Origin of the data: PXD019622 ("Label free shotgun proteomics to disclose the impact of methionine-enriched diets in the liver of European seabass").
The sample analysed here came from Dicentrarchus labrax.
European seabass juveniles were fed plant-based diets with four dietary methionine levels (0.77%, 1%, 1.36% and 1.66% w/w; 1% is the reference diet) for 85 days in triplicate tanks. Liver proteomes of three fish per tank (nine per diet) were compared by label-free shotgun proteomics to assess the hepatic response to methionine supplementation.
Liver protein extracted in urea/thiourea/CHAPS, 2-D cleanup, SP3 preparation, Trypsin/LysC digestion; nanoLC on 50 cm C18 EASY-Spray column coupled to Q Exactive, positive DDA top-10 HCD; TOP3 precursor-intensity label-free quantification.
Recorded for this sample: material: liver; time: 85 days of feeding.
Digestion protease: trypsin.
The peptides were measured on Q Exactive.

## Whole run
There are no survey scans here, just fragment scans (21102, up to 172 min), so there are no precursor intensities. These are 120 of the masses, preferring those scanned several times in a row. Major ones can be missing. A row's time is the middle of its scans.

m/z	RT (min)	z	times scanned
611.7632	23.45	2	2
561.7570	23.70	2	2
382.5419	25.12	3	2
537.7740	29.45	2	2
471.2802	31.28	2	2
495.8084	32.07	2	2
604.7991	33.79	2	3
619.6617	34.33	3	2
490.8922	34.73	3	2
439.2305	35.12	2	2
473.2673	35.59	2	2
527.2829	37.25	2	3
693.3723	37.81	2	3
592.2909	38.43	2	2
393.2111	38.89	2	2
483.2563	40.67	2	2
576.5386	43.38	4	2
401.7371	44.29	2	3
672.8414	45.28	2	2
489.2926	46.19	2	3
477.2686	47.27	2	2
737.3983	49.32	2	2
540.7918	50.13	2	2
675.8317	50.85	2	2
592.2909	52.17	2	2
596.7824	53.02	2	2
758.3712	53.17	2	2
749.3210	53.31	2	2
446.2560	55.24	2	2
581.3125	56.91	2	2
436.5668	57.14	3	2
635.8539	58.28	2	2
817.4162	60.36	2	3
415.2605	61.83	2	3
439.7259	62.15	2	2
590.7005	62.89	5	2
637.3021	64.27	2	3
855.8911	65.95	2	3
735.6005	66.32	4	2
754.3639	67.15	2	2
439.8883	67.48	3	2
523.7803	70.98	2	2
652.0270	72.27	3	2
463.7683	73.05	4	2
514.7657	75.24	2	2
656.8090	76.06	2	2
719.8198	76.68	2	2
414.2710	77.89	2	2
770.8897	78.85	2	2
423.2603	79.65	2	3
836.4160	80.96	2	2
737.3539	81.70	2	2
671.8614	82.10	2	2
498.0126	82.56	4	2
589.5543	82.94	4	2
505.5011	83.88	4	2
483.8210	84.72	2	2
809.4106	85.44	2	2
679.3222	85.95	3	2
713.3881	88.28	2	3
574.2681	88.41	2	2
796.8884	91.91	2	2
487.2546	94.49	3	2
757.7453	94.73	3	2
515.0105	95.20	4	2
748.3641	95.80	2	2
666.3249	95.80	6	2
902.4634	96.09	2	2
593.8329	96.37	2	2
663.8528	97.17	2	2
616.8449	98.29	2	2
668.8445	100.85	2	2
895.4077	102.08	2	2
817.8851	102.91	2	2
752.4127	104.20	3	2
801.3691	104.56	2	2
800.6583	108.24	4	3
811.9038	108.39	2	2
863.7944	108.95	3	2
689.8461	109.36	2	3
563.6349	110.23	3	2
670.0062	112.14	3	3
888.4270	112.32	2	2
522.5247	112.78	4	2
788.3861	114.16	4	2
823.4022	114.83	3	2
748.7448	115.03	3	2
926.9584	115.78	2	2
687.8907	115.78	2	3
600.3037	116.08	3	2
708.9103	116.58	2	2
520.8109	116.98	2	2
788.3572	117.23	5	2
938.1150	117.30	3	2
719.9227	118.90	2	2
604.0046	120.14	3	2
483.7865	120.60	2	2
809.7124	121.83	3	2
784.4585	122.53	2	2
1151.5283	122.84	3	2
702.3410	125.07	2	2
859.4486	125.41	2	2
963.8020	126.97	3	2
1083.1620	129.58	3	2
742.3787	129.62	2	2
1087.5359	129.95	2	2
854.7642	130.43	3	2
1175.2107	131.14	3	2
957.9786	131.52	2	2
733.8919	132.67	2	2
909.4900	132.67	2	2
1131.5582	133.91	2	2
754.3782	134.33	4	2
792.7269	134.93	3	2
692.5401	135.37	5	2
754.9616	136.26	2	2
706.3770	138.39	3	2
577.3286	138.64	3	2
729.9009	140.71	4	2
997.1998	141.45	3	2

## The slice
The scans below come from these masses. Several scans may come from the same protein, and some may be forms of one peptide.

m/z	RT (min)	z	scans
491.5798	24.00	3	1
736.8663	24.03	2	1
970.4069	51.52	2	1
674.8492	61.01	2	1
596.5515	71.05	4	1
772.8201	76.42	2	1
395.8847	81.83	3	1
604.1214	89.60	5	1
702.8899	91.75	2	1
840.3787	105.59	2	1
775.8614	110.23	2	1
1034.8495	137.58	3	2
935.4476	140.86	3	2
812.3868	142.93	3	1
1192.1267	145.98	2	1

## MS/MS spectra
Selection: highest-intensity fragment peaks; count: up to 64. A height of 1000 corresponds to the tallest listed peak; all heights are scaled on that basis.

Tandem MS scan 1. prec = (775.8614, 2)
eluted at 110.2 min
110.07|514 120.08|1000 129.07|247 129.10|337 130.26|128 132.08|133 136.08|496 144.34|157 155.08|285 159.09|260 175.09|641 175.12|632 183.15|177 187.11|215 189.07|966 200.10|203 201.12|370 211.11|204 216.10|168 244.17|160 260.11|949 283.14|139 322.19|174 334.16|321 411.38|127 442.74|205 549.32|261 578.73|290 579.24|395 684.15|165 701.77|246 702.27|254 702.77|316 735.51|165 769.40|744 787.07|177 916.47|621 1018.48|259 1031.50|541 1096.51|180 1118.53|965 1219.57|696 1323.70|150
Best hit: unknown

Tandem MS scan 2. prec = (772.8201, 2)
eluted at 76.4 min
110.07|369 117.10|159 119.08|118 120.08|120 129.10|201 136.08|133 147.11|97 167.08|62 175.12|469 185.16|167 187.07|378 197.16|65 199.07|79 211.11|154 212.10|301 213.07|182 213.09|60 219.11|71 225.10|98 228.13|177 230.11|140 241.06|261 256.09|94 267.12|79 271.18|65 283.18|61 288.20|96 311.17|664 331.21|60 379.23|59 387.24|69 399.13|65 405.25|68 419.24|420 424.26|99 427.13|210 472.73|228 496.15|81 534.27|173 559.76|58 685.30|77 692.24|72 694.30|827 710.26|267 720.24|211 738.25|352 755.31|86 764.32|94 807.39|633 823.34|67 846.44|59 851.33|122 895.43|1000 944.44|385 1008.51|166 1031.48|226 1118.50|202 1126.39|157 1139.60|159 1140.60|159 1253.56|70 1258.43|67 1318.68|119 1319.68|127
Best hit: C[Pyro-carbamidomethyl]PGESSHIC[Carbamidomethyl]DMIR
Estimated confidence: 75%
From: Palmitoyl-protein thioesterase 1 (ppt1, A0A8P4GG57), if the peptide is right
Fragment assignments: 694.30: y5, 807.39: y6, 175.12: y1, 419.24: y3, 944.44: y7, 187.07: int GE, 110.07: H immonium, 738.25: b7, 710.26: a7, 241.06: b2, 472.73: y7^2, 1031.48: y8, 720.24: b7-18, 427.13: b4, 1118.50: y9, 213.07: a2, 534.27: y4, 1126.39: b10, 851.33: b8, 225.10: int SH, 288.20: y2, 496.15: b5-18, 823.34: a8, 399.13: a4, 271.18: y2-17, 559.76: y9^2

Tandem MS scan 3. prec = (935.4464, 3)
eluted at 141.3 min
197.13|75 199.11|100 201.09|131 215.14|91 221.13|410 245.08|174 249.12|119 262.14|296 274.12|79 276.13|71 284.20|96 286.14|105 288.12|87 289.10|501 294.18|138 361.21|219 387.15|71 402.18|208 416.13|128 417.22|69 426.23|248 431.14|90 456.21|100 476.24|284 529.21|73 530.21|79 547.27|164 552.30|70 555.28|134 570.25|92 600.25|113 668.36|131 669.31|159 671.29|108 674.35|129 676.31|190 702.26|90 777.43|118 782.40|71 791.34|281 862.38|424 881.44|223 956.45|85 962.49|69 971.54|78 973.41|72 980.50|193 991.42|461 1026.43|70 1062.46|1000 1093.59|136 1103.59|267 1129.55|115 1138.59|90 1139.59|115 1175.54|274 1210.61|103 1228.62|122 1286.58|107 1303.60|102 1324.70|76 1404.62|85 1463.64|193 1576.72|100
Best hit: TFPTINPATGEVIC[Carbamidomethyl]QIAEADEADVDK
Estimated confidence: 99%
From: aldehyde dehydrogenase (NAD(+)) (LOC127367446, A0A8C4I7D7)
Fragment assignments: 1062.46: y10, 289.10: int C[Carbamidomethyl]Q, 991.42: y9, 862.38: y8, 221.13: a2, 262.14: y2, 476.24: y4, 791.34: y7, 1175.54: y11, 426.23: int PTIN, 361.21: y3, 402.18: int IC[Carbamidomethyl]Q, 1463.64: y13, 676.31: y6, 245.08: int DE, 547.27: y5, 555.28: int PATGEV, 201.09: int AE, 674.35: b6, 1228.62: b12, 249.12: b2, 1129.55: b11, 1286.58: y12-17, 286.14: int GEV, 1210.61: b12-18, 1303.60: y12, 456.21: int PATGE, 1576.72: y14, 199.11: int PT, 215.14: int TI, 431.14: int DEAD, 288.12: int TGE, 274.12: int IC[Carbamidomethyl], 197.13: int TI-18, 973.41: y9-18, 387.15: int AEAD

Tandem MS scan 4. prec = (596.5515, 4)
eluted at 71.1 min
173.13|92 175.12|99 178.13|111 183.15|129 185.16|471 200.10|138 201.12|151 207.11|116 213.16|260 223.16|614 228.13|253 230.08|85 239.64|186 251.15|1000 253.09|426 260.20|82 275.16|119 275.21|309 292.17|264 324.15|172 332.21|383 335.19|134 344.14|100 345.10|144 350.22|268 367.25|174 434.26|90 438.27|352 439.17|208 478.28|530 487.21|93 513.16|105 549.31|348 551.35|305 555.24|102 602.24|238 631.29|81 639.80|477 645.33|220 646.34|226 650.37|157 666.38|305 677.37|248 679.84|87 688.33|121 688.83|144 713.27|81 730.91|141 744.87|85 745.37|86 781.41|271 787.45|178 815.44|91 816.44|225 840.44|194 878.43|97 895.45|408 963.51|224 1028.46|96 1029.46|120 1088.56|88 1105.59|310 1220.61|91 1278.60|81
Best hit: HLVQAQYWHDPLNDDLYKK
Estimated confidence: 99%
From: Palmitoyl-protein thioesterase 1 (ppt1, A0A8P4GG57)
Fragment assignments: 251.15: b2, 223.16: a2, 478.28: b4, 639.80: b10^2, 185.16: int LV-28, 253.09: int HD, 895.45: y7, 332.21: b3-18, 438.27: y3, 549.31: b5, 1105.59: y9, 275.21: y2, 551.35: y4, 666.38: y5, 781.41: y6, 350.22: b3, 292.17: int YK, 213.16: int LV, 228.13: int VQ, 677.37: b6, 602.24: int YWHD, 439.17: int WHD, 840.44: b7, 239.64: b4^2, 324.15: int WH, 345.10: int NDD, 688.83: b11^2 13C, 200.10: int QA, 688.33: b11^2, 275.16: b5^2, 555.24: int PLNDD, 344.14: int DDL, 878.43: y7-17, 487.21: int YWH, 1220.61: y10, 1088.56: y9-17, 745.37: b12^2 13C, 230.08: int ND, 744.87: b12^2, 631.29: b10-17^2, 1278.60: b10

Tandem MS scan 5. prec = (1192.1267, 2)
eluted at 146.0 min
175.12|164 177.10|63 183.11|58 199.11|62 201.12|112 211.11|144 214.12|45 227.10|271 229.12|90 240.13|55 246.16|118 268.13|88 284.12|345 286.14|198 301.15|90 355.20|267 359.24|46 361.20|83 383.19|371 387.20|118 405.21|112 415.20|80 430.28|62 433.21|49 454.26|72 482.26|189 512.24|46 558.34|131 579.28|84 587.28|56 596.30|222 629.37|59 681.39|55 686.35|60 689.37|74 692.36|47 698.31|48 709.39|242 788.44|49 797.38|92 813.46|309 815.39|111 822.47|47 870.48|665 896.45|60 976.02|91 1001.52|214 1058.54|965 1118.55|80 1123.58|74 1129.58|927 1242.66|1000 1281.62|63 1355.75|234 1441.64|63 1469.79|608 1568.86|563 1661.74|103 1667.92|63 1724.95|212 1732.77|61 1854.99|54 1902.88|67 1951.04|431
Best hit: EVGFPEGVVNILAGMGPSAGAAIAR
Estimated confidence: 99%
From: aldehyde dehydrogenase (NAD(+)) (LOC127367446, A0A8C4I7D7)
Fragment assignments: 1242.66: y14, 1058.54: y12, 1129.58: y13, 870.48: y10, 1469.79: y16, 1568.86: y17, 1951.04: y21, 383.19: int PEGV, 284.12: int PEG, 813.46: y9, 227.10: int PE, 1355.75: y15, 596.30: int PEGVVN, 1001.52: y11, 1724.95: y19, 286.14: b3, 482.26: int PEGVV, 175.12: y1, 211.11: b2-18, 558.34: y6, 246.16: y2, 201.12: a2, 405.21: a4, 815.39: b8, 797.38: b8-18, 976.02: y21^2, 229.12: b2, 268.13: b3-18, 415.20: b4-18, 1123.58: b11-18, 1667.92: y18, 430.28: y4, 199.11: int PE-28, 896.45: b9-18, 629.37: y7, 433.21: b4, 698.31: b7-18, 359.24: y3, 214.12: int VN

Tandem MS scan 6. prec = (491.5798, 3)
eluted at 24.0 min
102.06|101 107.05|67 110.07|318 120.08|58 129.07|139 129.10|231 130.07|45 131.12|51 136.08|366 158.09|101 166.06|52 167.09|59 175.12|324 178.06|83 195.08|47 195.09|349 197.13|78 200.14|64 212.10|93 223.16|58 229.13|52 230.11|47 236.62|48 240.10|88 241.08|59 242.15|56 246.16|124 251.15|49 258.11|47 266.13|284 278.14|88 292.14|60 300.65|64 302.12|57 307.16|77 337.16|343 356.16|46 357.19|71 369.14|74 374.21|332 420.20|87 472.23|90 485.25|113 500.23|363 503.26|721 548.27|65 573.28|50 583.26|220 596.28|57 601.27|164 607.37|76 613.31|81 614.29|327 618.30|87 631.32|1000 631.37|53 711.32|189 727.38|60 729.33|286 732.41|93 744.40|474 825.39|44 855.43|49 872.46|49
Best hit: GHAAYTQLQEQAR
Estimated confidence: 99%
From: FGGY carbohydrate kinase domain-containing protein (fggy, A0A8C4FB93)
Fragment assignments: 631.32: y5, 503.26: y4, 744.40: y6, 136.08: Y immonium, 500.23: b5, 195.09: b2, 337.16: b4, 374.21: y3, 614.29: b11^2, 175.12: y1, 110.07: H immonium, 729.33: b7, 266.13: b3, 583.26: b6-18, 711.32: b7-18, 601.27: b6, 246.16: y2, 485.25: y4-18, 102.06: E immonium, 158.09: y1-17, 212.10: int TQ-18, 472.23: a5, 240.10: int QE-18, 613.31: y5-18, 307.16: y5-18^2, 357.19: y3-17, 292.14: b6-18^2, 727.38: y6-17, 167.09: a2, 242.15: int QL, 229.13: y2-17, 573.28: a6, 855.43: y7-17, 872.46: y7, 230.11: int TQ, 258.11: int QE, 356.16: b7-18^2, 825.39: b8-17

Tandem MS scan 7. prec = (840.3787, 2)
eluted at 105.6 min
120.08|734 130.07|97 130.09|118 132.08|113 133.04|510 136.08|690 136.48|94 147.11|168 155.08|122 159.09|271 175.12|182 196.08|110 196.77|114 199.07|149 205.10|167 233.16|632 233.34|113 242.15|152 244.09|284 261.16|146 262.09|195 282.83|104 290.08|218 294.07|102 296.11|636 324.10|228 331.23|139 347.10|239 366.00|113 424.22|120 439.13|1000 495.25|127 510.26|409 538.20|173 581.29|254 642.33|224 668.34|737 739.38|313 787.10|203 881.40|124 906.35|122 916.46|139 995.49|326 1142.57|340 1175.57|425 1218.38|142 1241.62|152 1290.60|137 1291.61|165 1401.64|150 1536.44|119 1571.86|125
Best hit: C[Carbamidomethyl]YDVFGAQAPFGGYK
Estimated confidence: 99%
From: aldehyde dehydrogenase (NAD(+)) (LOC127367446, A0A8C4I7D7)
Fragment assignments: 439.13: b3, 668.34: y6, 120.08: F immonium, 136.08: Y immonium, 296.11: a2, 133.04: a1, 1142.57: y11, 995.49: y10, 739.38: y7, 324.10: b2, 538.20: b4, 147.11: y1, 205.10: int FG, 1241.62: y12, 424.22: y4, 130.09: y1-17

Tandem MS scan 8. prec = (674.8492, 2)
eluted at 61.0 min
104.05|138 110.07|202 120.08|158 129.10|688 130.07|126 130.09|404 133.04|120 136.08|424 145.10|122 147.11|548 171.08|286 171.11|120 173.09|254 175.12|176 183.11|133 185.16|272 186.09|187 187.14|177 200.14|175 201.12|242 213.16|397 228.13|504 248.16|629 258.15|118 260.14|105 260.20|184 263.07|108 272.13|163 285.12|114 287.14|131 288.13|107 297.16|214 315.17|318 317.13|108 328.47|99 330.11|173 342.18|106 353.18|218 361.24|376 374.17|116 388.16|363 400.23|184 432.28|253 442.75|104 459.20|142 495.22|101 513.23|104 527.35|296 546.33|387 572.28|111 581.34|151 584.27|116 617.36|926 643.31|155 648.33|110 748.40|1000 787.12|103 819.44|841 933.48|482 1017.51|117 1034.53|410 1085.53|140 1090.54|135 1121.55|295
Best hit: GGLSTNAMANAITK
Estimated confidence: 99%
From: Inter-alpha-trypsin inhibitor heavy chain 3b, tandem duplicate 1 (LOC127372346, A0A8P4KPX1)
Fragment assignments: 748.40: y7, 617.36: y6, 819.44: y8, 129.10: y1-18, 248.16: y2, 147.11: y1, 228.13: b3, 933.48: y9, 1034.53: y10, 130.09: y1-17, 546.33: y5, 361.24: y3, 388.16: int NAMA, 315.17: b4, 1121.55: y11, 432.28: y4, 201.12: int LS, 297.16: b4-18, 186.09: int NA, 200.14: a3, 104.05: M immonium, 183.11: int LS-18, 287.14: int TNA, 171.11: int GL, 258.15: int GLS, 374.17: int STNA, 584.27: b7-17, 317.13: int NAM, 513.23: b6-17

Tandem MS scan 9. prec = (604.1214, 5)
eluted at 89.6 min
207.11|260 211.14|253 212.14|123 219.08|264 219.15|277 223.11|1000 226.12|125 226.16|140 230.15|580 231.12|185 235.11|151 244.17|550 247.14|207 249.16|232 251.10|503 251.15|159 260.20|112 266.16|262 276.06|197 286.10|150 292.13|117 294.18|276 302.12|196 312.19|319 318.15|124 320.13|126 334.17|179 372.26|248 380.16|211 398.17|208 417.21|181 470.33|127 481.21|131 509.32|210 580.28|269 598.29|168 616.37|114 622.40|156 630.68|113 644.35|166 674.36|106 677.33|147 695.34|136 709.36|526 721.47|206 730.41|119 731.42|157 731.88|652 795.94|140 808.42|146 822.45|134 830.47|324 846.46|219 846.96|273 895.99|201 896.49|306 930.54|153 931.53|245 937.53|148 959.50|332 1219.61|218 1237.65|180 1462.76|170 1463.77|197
Best hit: YSFVTPLTSMVVTKPQGENTDVLHKPK
Estimated confidence: 99%
From: Inter-alpha-trypsin inhibitor heavy chain 3b, tandem duplicate 1 (LOC127372346, A0A8P4KPX1)
Fragment assignments: 223.11: a2, 731.88: y13^2, 230.15: int TK, 244.17: y2, 251.10: b2, 312.19: int TPL, 896.49: y16^2 13C, 219.15: int FV-28, 294.18: int TPL-18, 846.96: y15^2 13C, 580.28: b5-18, 219.08: int SM, 266.16: int HK, 207.11: int SF-28, 211.14: int PL, 372.26: y3, 846.46: y15^2, 380.16: b3-18, 509.32: y4, 398.17: b3, 247.14: int FV, 721.47: y6, 895.99: y16^2, 1463.77: y13 13C, 302.12: int TSM-18, 231.12: int MV, 417.21: int SMVV, 1237.65: y11, 334.17: int SFV, 1462.76: y13, 598.29: b5, 251.15: int LH, 622.40: y5, 235.11: int SF, 677.33: b6-18, 808.42: b7, 795.94: y14^2, 226.16: y2-18, 695.34: b6, 320.13: int TSM, 226.12: int PQ, 318.15: int SMV, 212.14: int TK-18, 630.68: y17^3

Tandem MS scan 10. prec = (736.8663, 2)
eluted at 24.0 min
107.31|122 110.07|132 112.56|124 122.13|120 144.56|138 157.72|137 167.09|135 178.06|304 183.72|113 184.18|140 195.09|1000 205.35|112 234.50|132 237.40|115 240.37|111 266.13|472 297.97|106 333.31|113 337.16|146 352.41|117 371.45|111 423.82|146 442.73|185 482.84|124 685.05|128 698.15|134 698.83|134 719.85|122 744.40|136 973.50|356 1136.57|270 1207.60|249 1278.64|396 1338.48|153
The same neutral mass as scan 6, at another charge and at about the same time. Shared peaks include that scan's b2, b3, b4 and y6.
Best hit: GHAAYTQLQEQAR
Estimated confidence: 90%
From: FGGY carbohydrate kinase domain-containing protein (fggy, A0A8C4FB93)
Fragment assignments: 195.09: b2, 266.13: b3, 1278.64: y11, 973.50: y8, 1136.57: y9, 1207.60: y10, 337.16: b4, 744.40: y6, 167.09: a2, 110.07: H immonium

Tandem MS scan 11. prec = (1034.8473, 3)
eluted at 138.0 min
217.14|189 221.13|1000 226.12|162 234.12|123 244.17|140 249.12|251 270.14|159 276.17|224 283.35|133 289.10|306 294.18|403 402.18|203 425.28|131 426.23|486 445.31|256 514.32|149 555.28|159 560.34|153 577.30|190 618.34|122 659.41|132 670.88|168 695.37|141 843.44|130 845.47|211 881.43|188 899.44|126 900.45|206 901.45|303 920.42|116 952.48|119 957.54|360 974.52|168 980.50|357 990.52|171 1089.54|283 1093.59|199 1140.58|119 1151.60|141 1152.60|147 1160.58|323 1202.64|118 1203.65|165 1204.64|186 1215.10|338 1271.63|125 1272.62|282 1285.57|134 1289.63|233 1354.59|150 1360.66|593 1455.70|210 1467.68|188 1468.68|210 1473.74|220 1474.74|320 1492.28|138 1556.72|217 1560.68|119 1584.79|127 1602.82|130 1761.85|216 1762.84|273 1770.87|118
Relative to scan 3, the neutral mass is about 298.20 Da heavier. The peaks in common include that scan's b2. Shifted by that mass: that scan's y2 to 560.34 (y5 here), y3 to 659.41 (y6 here), y5 to 845.47 (y8 here), y6 to 974.52 (y9 here), y7 to 1089.54 (y10 here).
Best hit: TFPTINPATGEVIC[Carbamidomethyl]QIAEADEADVDKAVK
Estimated confidence: 90%
From: aldehyde dehydrogenase (NAD(+)) (LOC127367446, A0A8C4I7D7)
Fragment assignments: 221.13: a2, 1360.66: y13, 426.23: int PTIN, 1215.10: y23^2, 1160.58: y11, 1474.74: y14 13C, 1089.54: y10, 1272.62: y12-17, 445.31: y4, 249.12: b2, 1289.63: y12, 1473.74: y14, 1761.85: y16, 845.47: y8, 402.18: int IC[Carbamidomethyl]Q, 881.43: y16^2, 974.52: y9, 270.14: int PAT, 555.28: int PATGEV, 560.34: y5, 659.41: y6, 1584.79: y15-17, 1271.63: y12-18

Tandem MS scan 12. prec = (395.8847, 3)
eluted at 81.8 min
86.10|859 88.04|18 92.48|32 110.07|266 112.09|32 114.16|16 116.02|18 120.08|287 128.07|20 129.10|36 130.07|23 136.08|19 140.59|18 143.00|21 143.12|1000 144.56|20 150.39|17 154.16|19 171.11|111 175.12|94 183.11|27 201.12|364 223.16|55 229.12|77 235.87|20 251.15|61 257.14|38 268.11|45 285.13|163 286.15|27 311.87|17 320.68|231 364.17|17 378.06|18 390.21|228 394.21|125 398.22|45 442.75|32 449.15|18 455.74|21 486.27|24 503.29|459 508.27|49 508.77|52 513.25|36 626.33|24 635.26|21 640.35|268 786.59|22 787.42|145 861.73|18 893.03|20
Best hit: GLDIFHISQR
Estimated confidence: 99%
From: Nuclear pore complex protein Nup93 (A0A8C4F030)
Fragment assignments: 143.12: a2, 86.10: L/I immonium, 503.29: y4, 201.12: int IS, 120.08: F immonium, 640.35: y5, 110.07: H immonium, 320.68: y5^2, 390.21: y3, 285.13: int FH, 787.42: y6, 394.21: y6^2, 171.11: b2, 175.12: y1, 229.12: int LD, 251.15: int HI, 223.16: int HI-28, 508.77: y8^2 13C, 508.27: y8^2, 398.22: int IFH, 257.14: int FH-28, 513.25: int DIFH, 112.09: R-17 immonium, 183.11: int IS-18, 286.15: y2-17, 486.27: y4-17, 88.04: D immonium

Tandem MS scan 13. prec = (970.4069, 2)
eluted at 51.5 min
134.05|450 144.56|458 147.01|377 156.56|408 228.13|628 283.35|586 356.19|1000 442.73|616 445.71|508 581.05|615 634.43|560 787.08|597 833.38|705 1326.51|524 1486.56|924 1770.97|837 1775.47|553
Best hit: LNQVC[Carbamidomethyl]FDDDGSSSPQDR
Estimated confidence: 60%
From: Nuclear pore complex protein Nup93 (A0A8C4F030), if the peptide is right
Fragment assignments: 356.19: b3, 833.38: y8, 228.13: b2

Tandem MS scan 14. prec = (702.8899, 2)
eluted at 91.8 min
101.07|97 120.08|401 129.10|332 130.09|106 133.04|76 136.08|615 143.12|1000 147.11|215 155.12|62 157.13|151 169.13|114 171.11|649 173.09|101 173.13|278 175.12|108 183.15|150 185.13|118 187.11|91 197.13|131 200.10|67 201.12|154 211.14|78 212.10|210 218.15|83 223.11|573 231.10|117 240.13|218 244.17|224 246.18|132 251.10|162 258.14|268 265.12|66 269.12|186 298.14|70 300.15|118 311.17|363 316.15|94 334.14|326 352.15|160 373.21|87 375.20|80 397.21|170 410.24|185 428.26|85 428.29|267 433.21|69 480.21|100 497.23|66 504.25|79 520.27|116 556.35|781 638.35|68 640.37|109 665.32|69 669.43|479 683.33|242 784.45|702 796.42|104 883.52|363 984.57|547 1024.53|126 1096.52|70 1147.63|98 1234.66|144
Best hit: AVSYTVDLPNVVK
Estimated confidence: 99%
From: aldehyde dehydrogenase (NAD(+)) (LOC127367446, A0A8C4I7D7)
Fragment assignments: 143.12: a2, 556.35: y5, 784.45: y7, 171.11: b2, 136.08: Y immonium, 223.11: int SY-28, 984.57: y9, 669.43: y6, 311.17: int PNV, 883.52: y8, 129.10: y1-18, 334.14: int SYT-18, 173.13: int TV-28, 258.14: b3, 240.13: b3-18, 147.11: y1, 212.10: int PN, 410.24: int PNVV, 251.10: int SY, 352.15: int SYT, 201.12: int TV, 183.15: int LP-28, 1234.66: y11, 246.18: y2, 130.09: y1-17, 1147.63: y10, 316.15: int TVD, 187.11: int VS, 504.25: b5-18, 211.14: int LP, 298.14: int TVD-18, 265.12: int YT

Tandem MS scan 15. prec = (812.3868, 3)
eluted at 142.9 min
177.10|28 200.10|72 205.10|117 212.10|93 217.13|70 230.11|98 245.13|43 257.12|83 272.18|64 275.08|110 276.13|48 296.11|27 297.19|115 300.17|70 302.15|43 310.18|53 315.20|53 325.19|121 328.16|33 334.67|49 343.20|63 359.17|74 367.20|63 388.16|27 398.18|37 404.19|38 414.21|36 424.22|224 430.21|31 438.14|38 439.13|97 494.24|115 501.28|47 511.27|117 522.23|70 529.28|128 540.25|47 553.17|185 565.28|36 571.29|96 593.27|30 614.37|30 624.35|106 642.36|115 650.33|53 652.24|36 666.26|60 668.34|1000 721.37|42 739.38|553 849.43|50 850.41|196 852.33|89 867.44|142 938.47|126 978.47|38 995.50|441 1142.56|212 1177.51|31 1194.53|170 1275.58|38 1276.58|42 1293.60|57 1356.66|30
Compared with scan 7, the neutral mass is about 755.40 Da heavier. The peaks in common include scan 7's y4, y6, y7, y10 and y11. Shifted by that mass: that scan's b3 to 1194.53 (b10 here), b4 to 1293.60 (b11 here).
Best hit: AGTIWINC[Carbamidomethyl]YDVFGAQAPFGGYK
Estimated confidence: 99%
From: aldehyde dehydrogenase (NAD(+)) (LOC127367446, A0A8C4I7D7)
Fragment assignments: 668.34: y6, 739.38: y7, 995.50: y10, 424.22: y4, 1142.56: y11, 850.41: y8-17, 553.17: int NC[Carbamidomethyl]YD, 1194.53: b10, 867.44: y8, 529.28: b5, 938.47: y9, 325.19: b4-18, 205.10: int FG, 511.27: b5-18, 642.36: b6, 275.08: int NC[Carbamidomethyl], 624.35: b6-18, 230.11: b3, 439.13: int C[Carbamidomethyl]YD, 571.29: y5, 212.10: b3-18, 257.12: int GAQ, 359.17: int PFGG, 200.10: int AQ, 217.13: int PF-28, 300.17: int IW, 522.23: int PFGGY, 272.18: int IW-28, 367.20: y3, 343.20: b4, 1293.60: b11, 315.20: a4, 310.18: y2, 334.67: y6^2, 276.13: int FGA, 501.28: a5, 302.15: int PFG, 245.13: int PF, 1276.58: b11-18 13C, 438.14: int NC[Carbamidomethyl]Y, 978.47: y10-17, 404.19: int FGAQ, 1275.58: b11-18, 414.21: int WIN, 328.16: int GAQA, 614.37: a6, 1356.66: y13, 177.10: int FG-28, 388.16: int INC[Carbamidomethyl]

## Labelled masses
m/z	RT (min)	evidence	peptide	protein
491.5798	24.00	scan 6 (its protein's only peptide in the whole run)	GHAAYTQLQEQAR	fggy (rests on one peptide)
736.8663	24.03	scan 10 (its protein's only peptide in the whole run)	GHAAYTQLQEQAR	fggy (rests on one peptide)
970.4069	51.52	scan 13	LNQVC[Carbamidomethyl]FDDDGSSSPQDR (uncertain)	Nuclear pore complex protein Nup93 (A0A8C4F030), if the peptide is right
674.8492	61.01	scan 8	GGLSTNAMANAITK	Inter-alpha-trypsin inhibitor heavy chain 3b, tandem duplicate 1 (A0A8P4KPX1)
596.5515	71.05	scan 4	HLVQAQYWHDPLNDDLYKK	ppt1
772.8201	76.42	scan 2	C[Pyro-carbamidomethyl]PGESSHIC[Carbamidomethyl]DMIR (uncertain)	ppt1, if the peptide is right
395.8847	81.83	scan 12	GLDIFHISQR	Nuclear pore complex protein Nup93 (A0A8C4F030)
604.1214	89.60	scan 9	YSFVTPLTSMVVTKPQGENTDVLHKPK	Inter-alpha-trypsin inhibitor heavy chain 3b, tandem duplicate 1 (A0A8P4KPX1)
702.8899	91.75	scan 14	AVSYTVDLPNVVK	aldehyde dehydrogenase (NAD(+)) (A0A8C4I7D7)
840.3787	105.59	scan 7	C[Carbamidomethyl]YDVFGAQAPFGGYK	aldehyde dehydrogenase (NAD(+)) (A0A8C4I7D7)
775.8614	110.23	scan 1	unknown	-
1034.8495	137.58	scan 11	TFPTINPATGEVIC[Carbamidomethyl]QIAEADEADVDKAVK	aldehyde dehydrogenase (NAD(+)) (A0A8C4I7D7)
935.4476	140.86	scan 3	TFPTINPATGEVIC[Carbamidomethyl]QIAEADEADVDK	aldehyde dehydrogenase (NAD(+)) (A0A8C4I7D7)
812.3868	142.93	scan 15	AGTIWINC[Carbamidomethyl]YDVFGAQAPFGGYK	aldehyde dehydrogenase (NAD(+)) (A0A8C4I7D7)
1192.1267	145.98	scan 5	EVGFPEGVVNILAGMGPSAGAAIAR	aldehyde dehydrogenase (NAD(+)) (A0A8C4I7D7)

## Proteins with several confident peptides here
- Scans 3, 5, 7, 11, 14 and 15: 6 peptides of aldehyde dehydrogenase (NAD(+)) (LOC127367446, A0A8C4I7D7). These scans cover residues 90-118, 169-181, 264-288 and 502-523 of its 554 residues.
- Scans 8 and 9: 2 peptides of Inter-alpha-trypsin inhibitor heavy chain 3b, tandem duplicate 1 (LOC127372346, A0A8P4KPX1). These scans cover residues 185-198 and 563-589 of its 919 residues.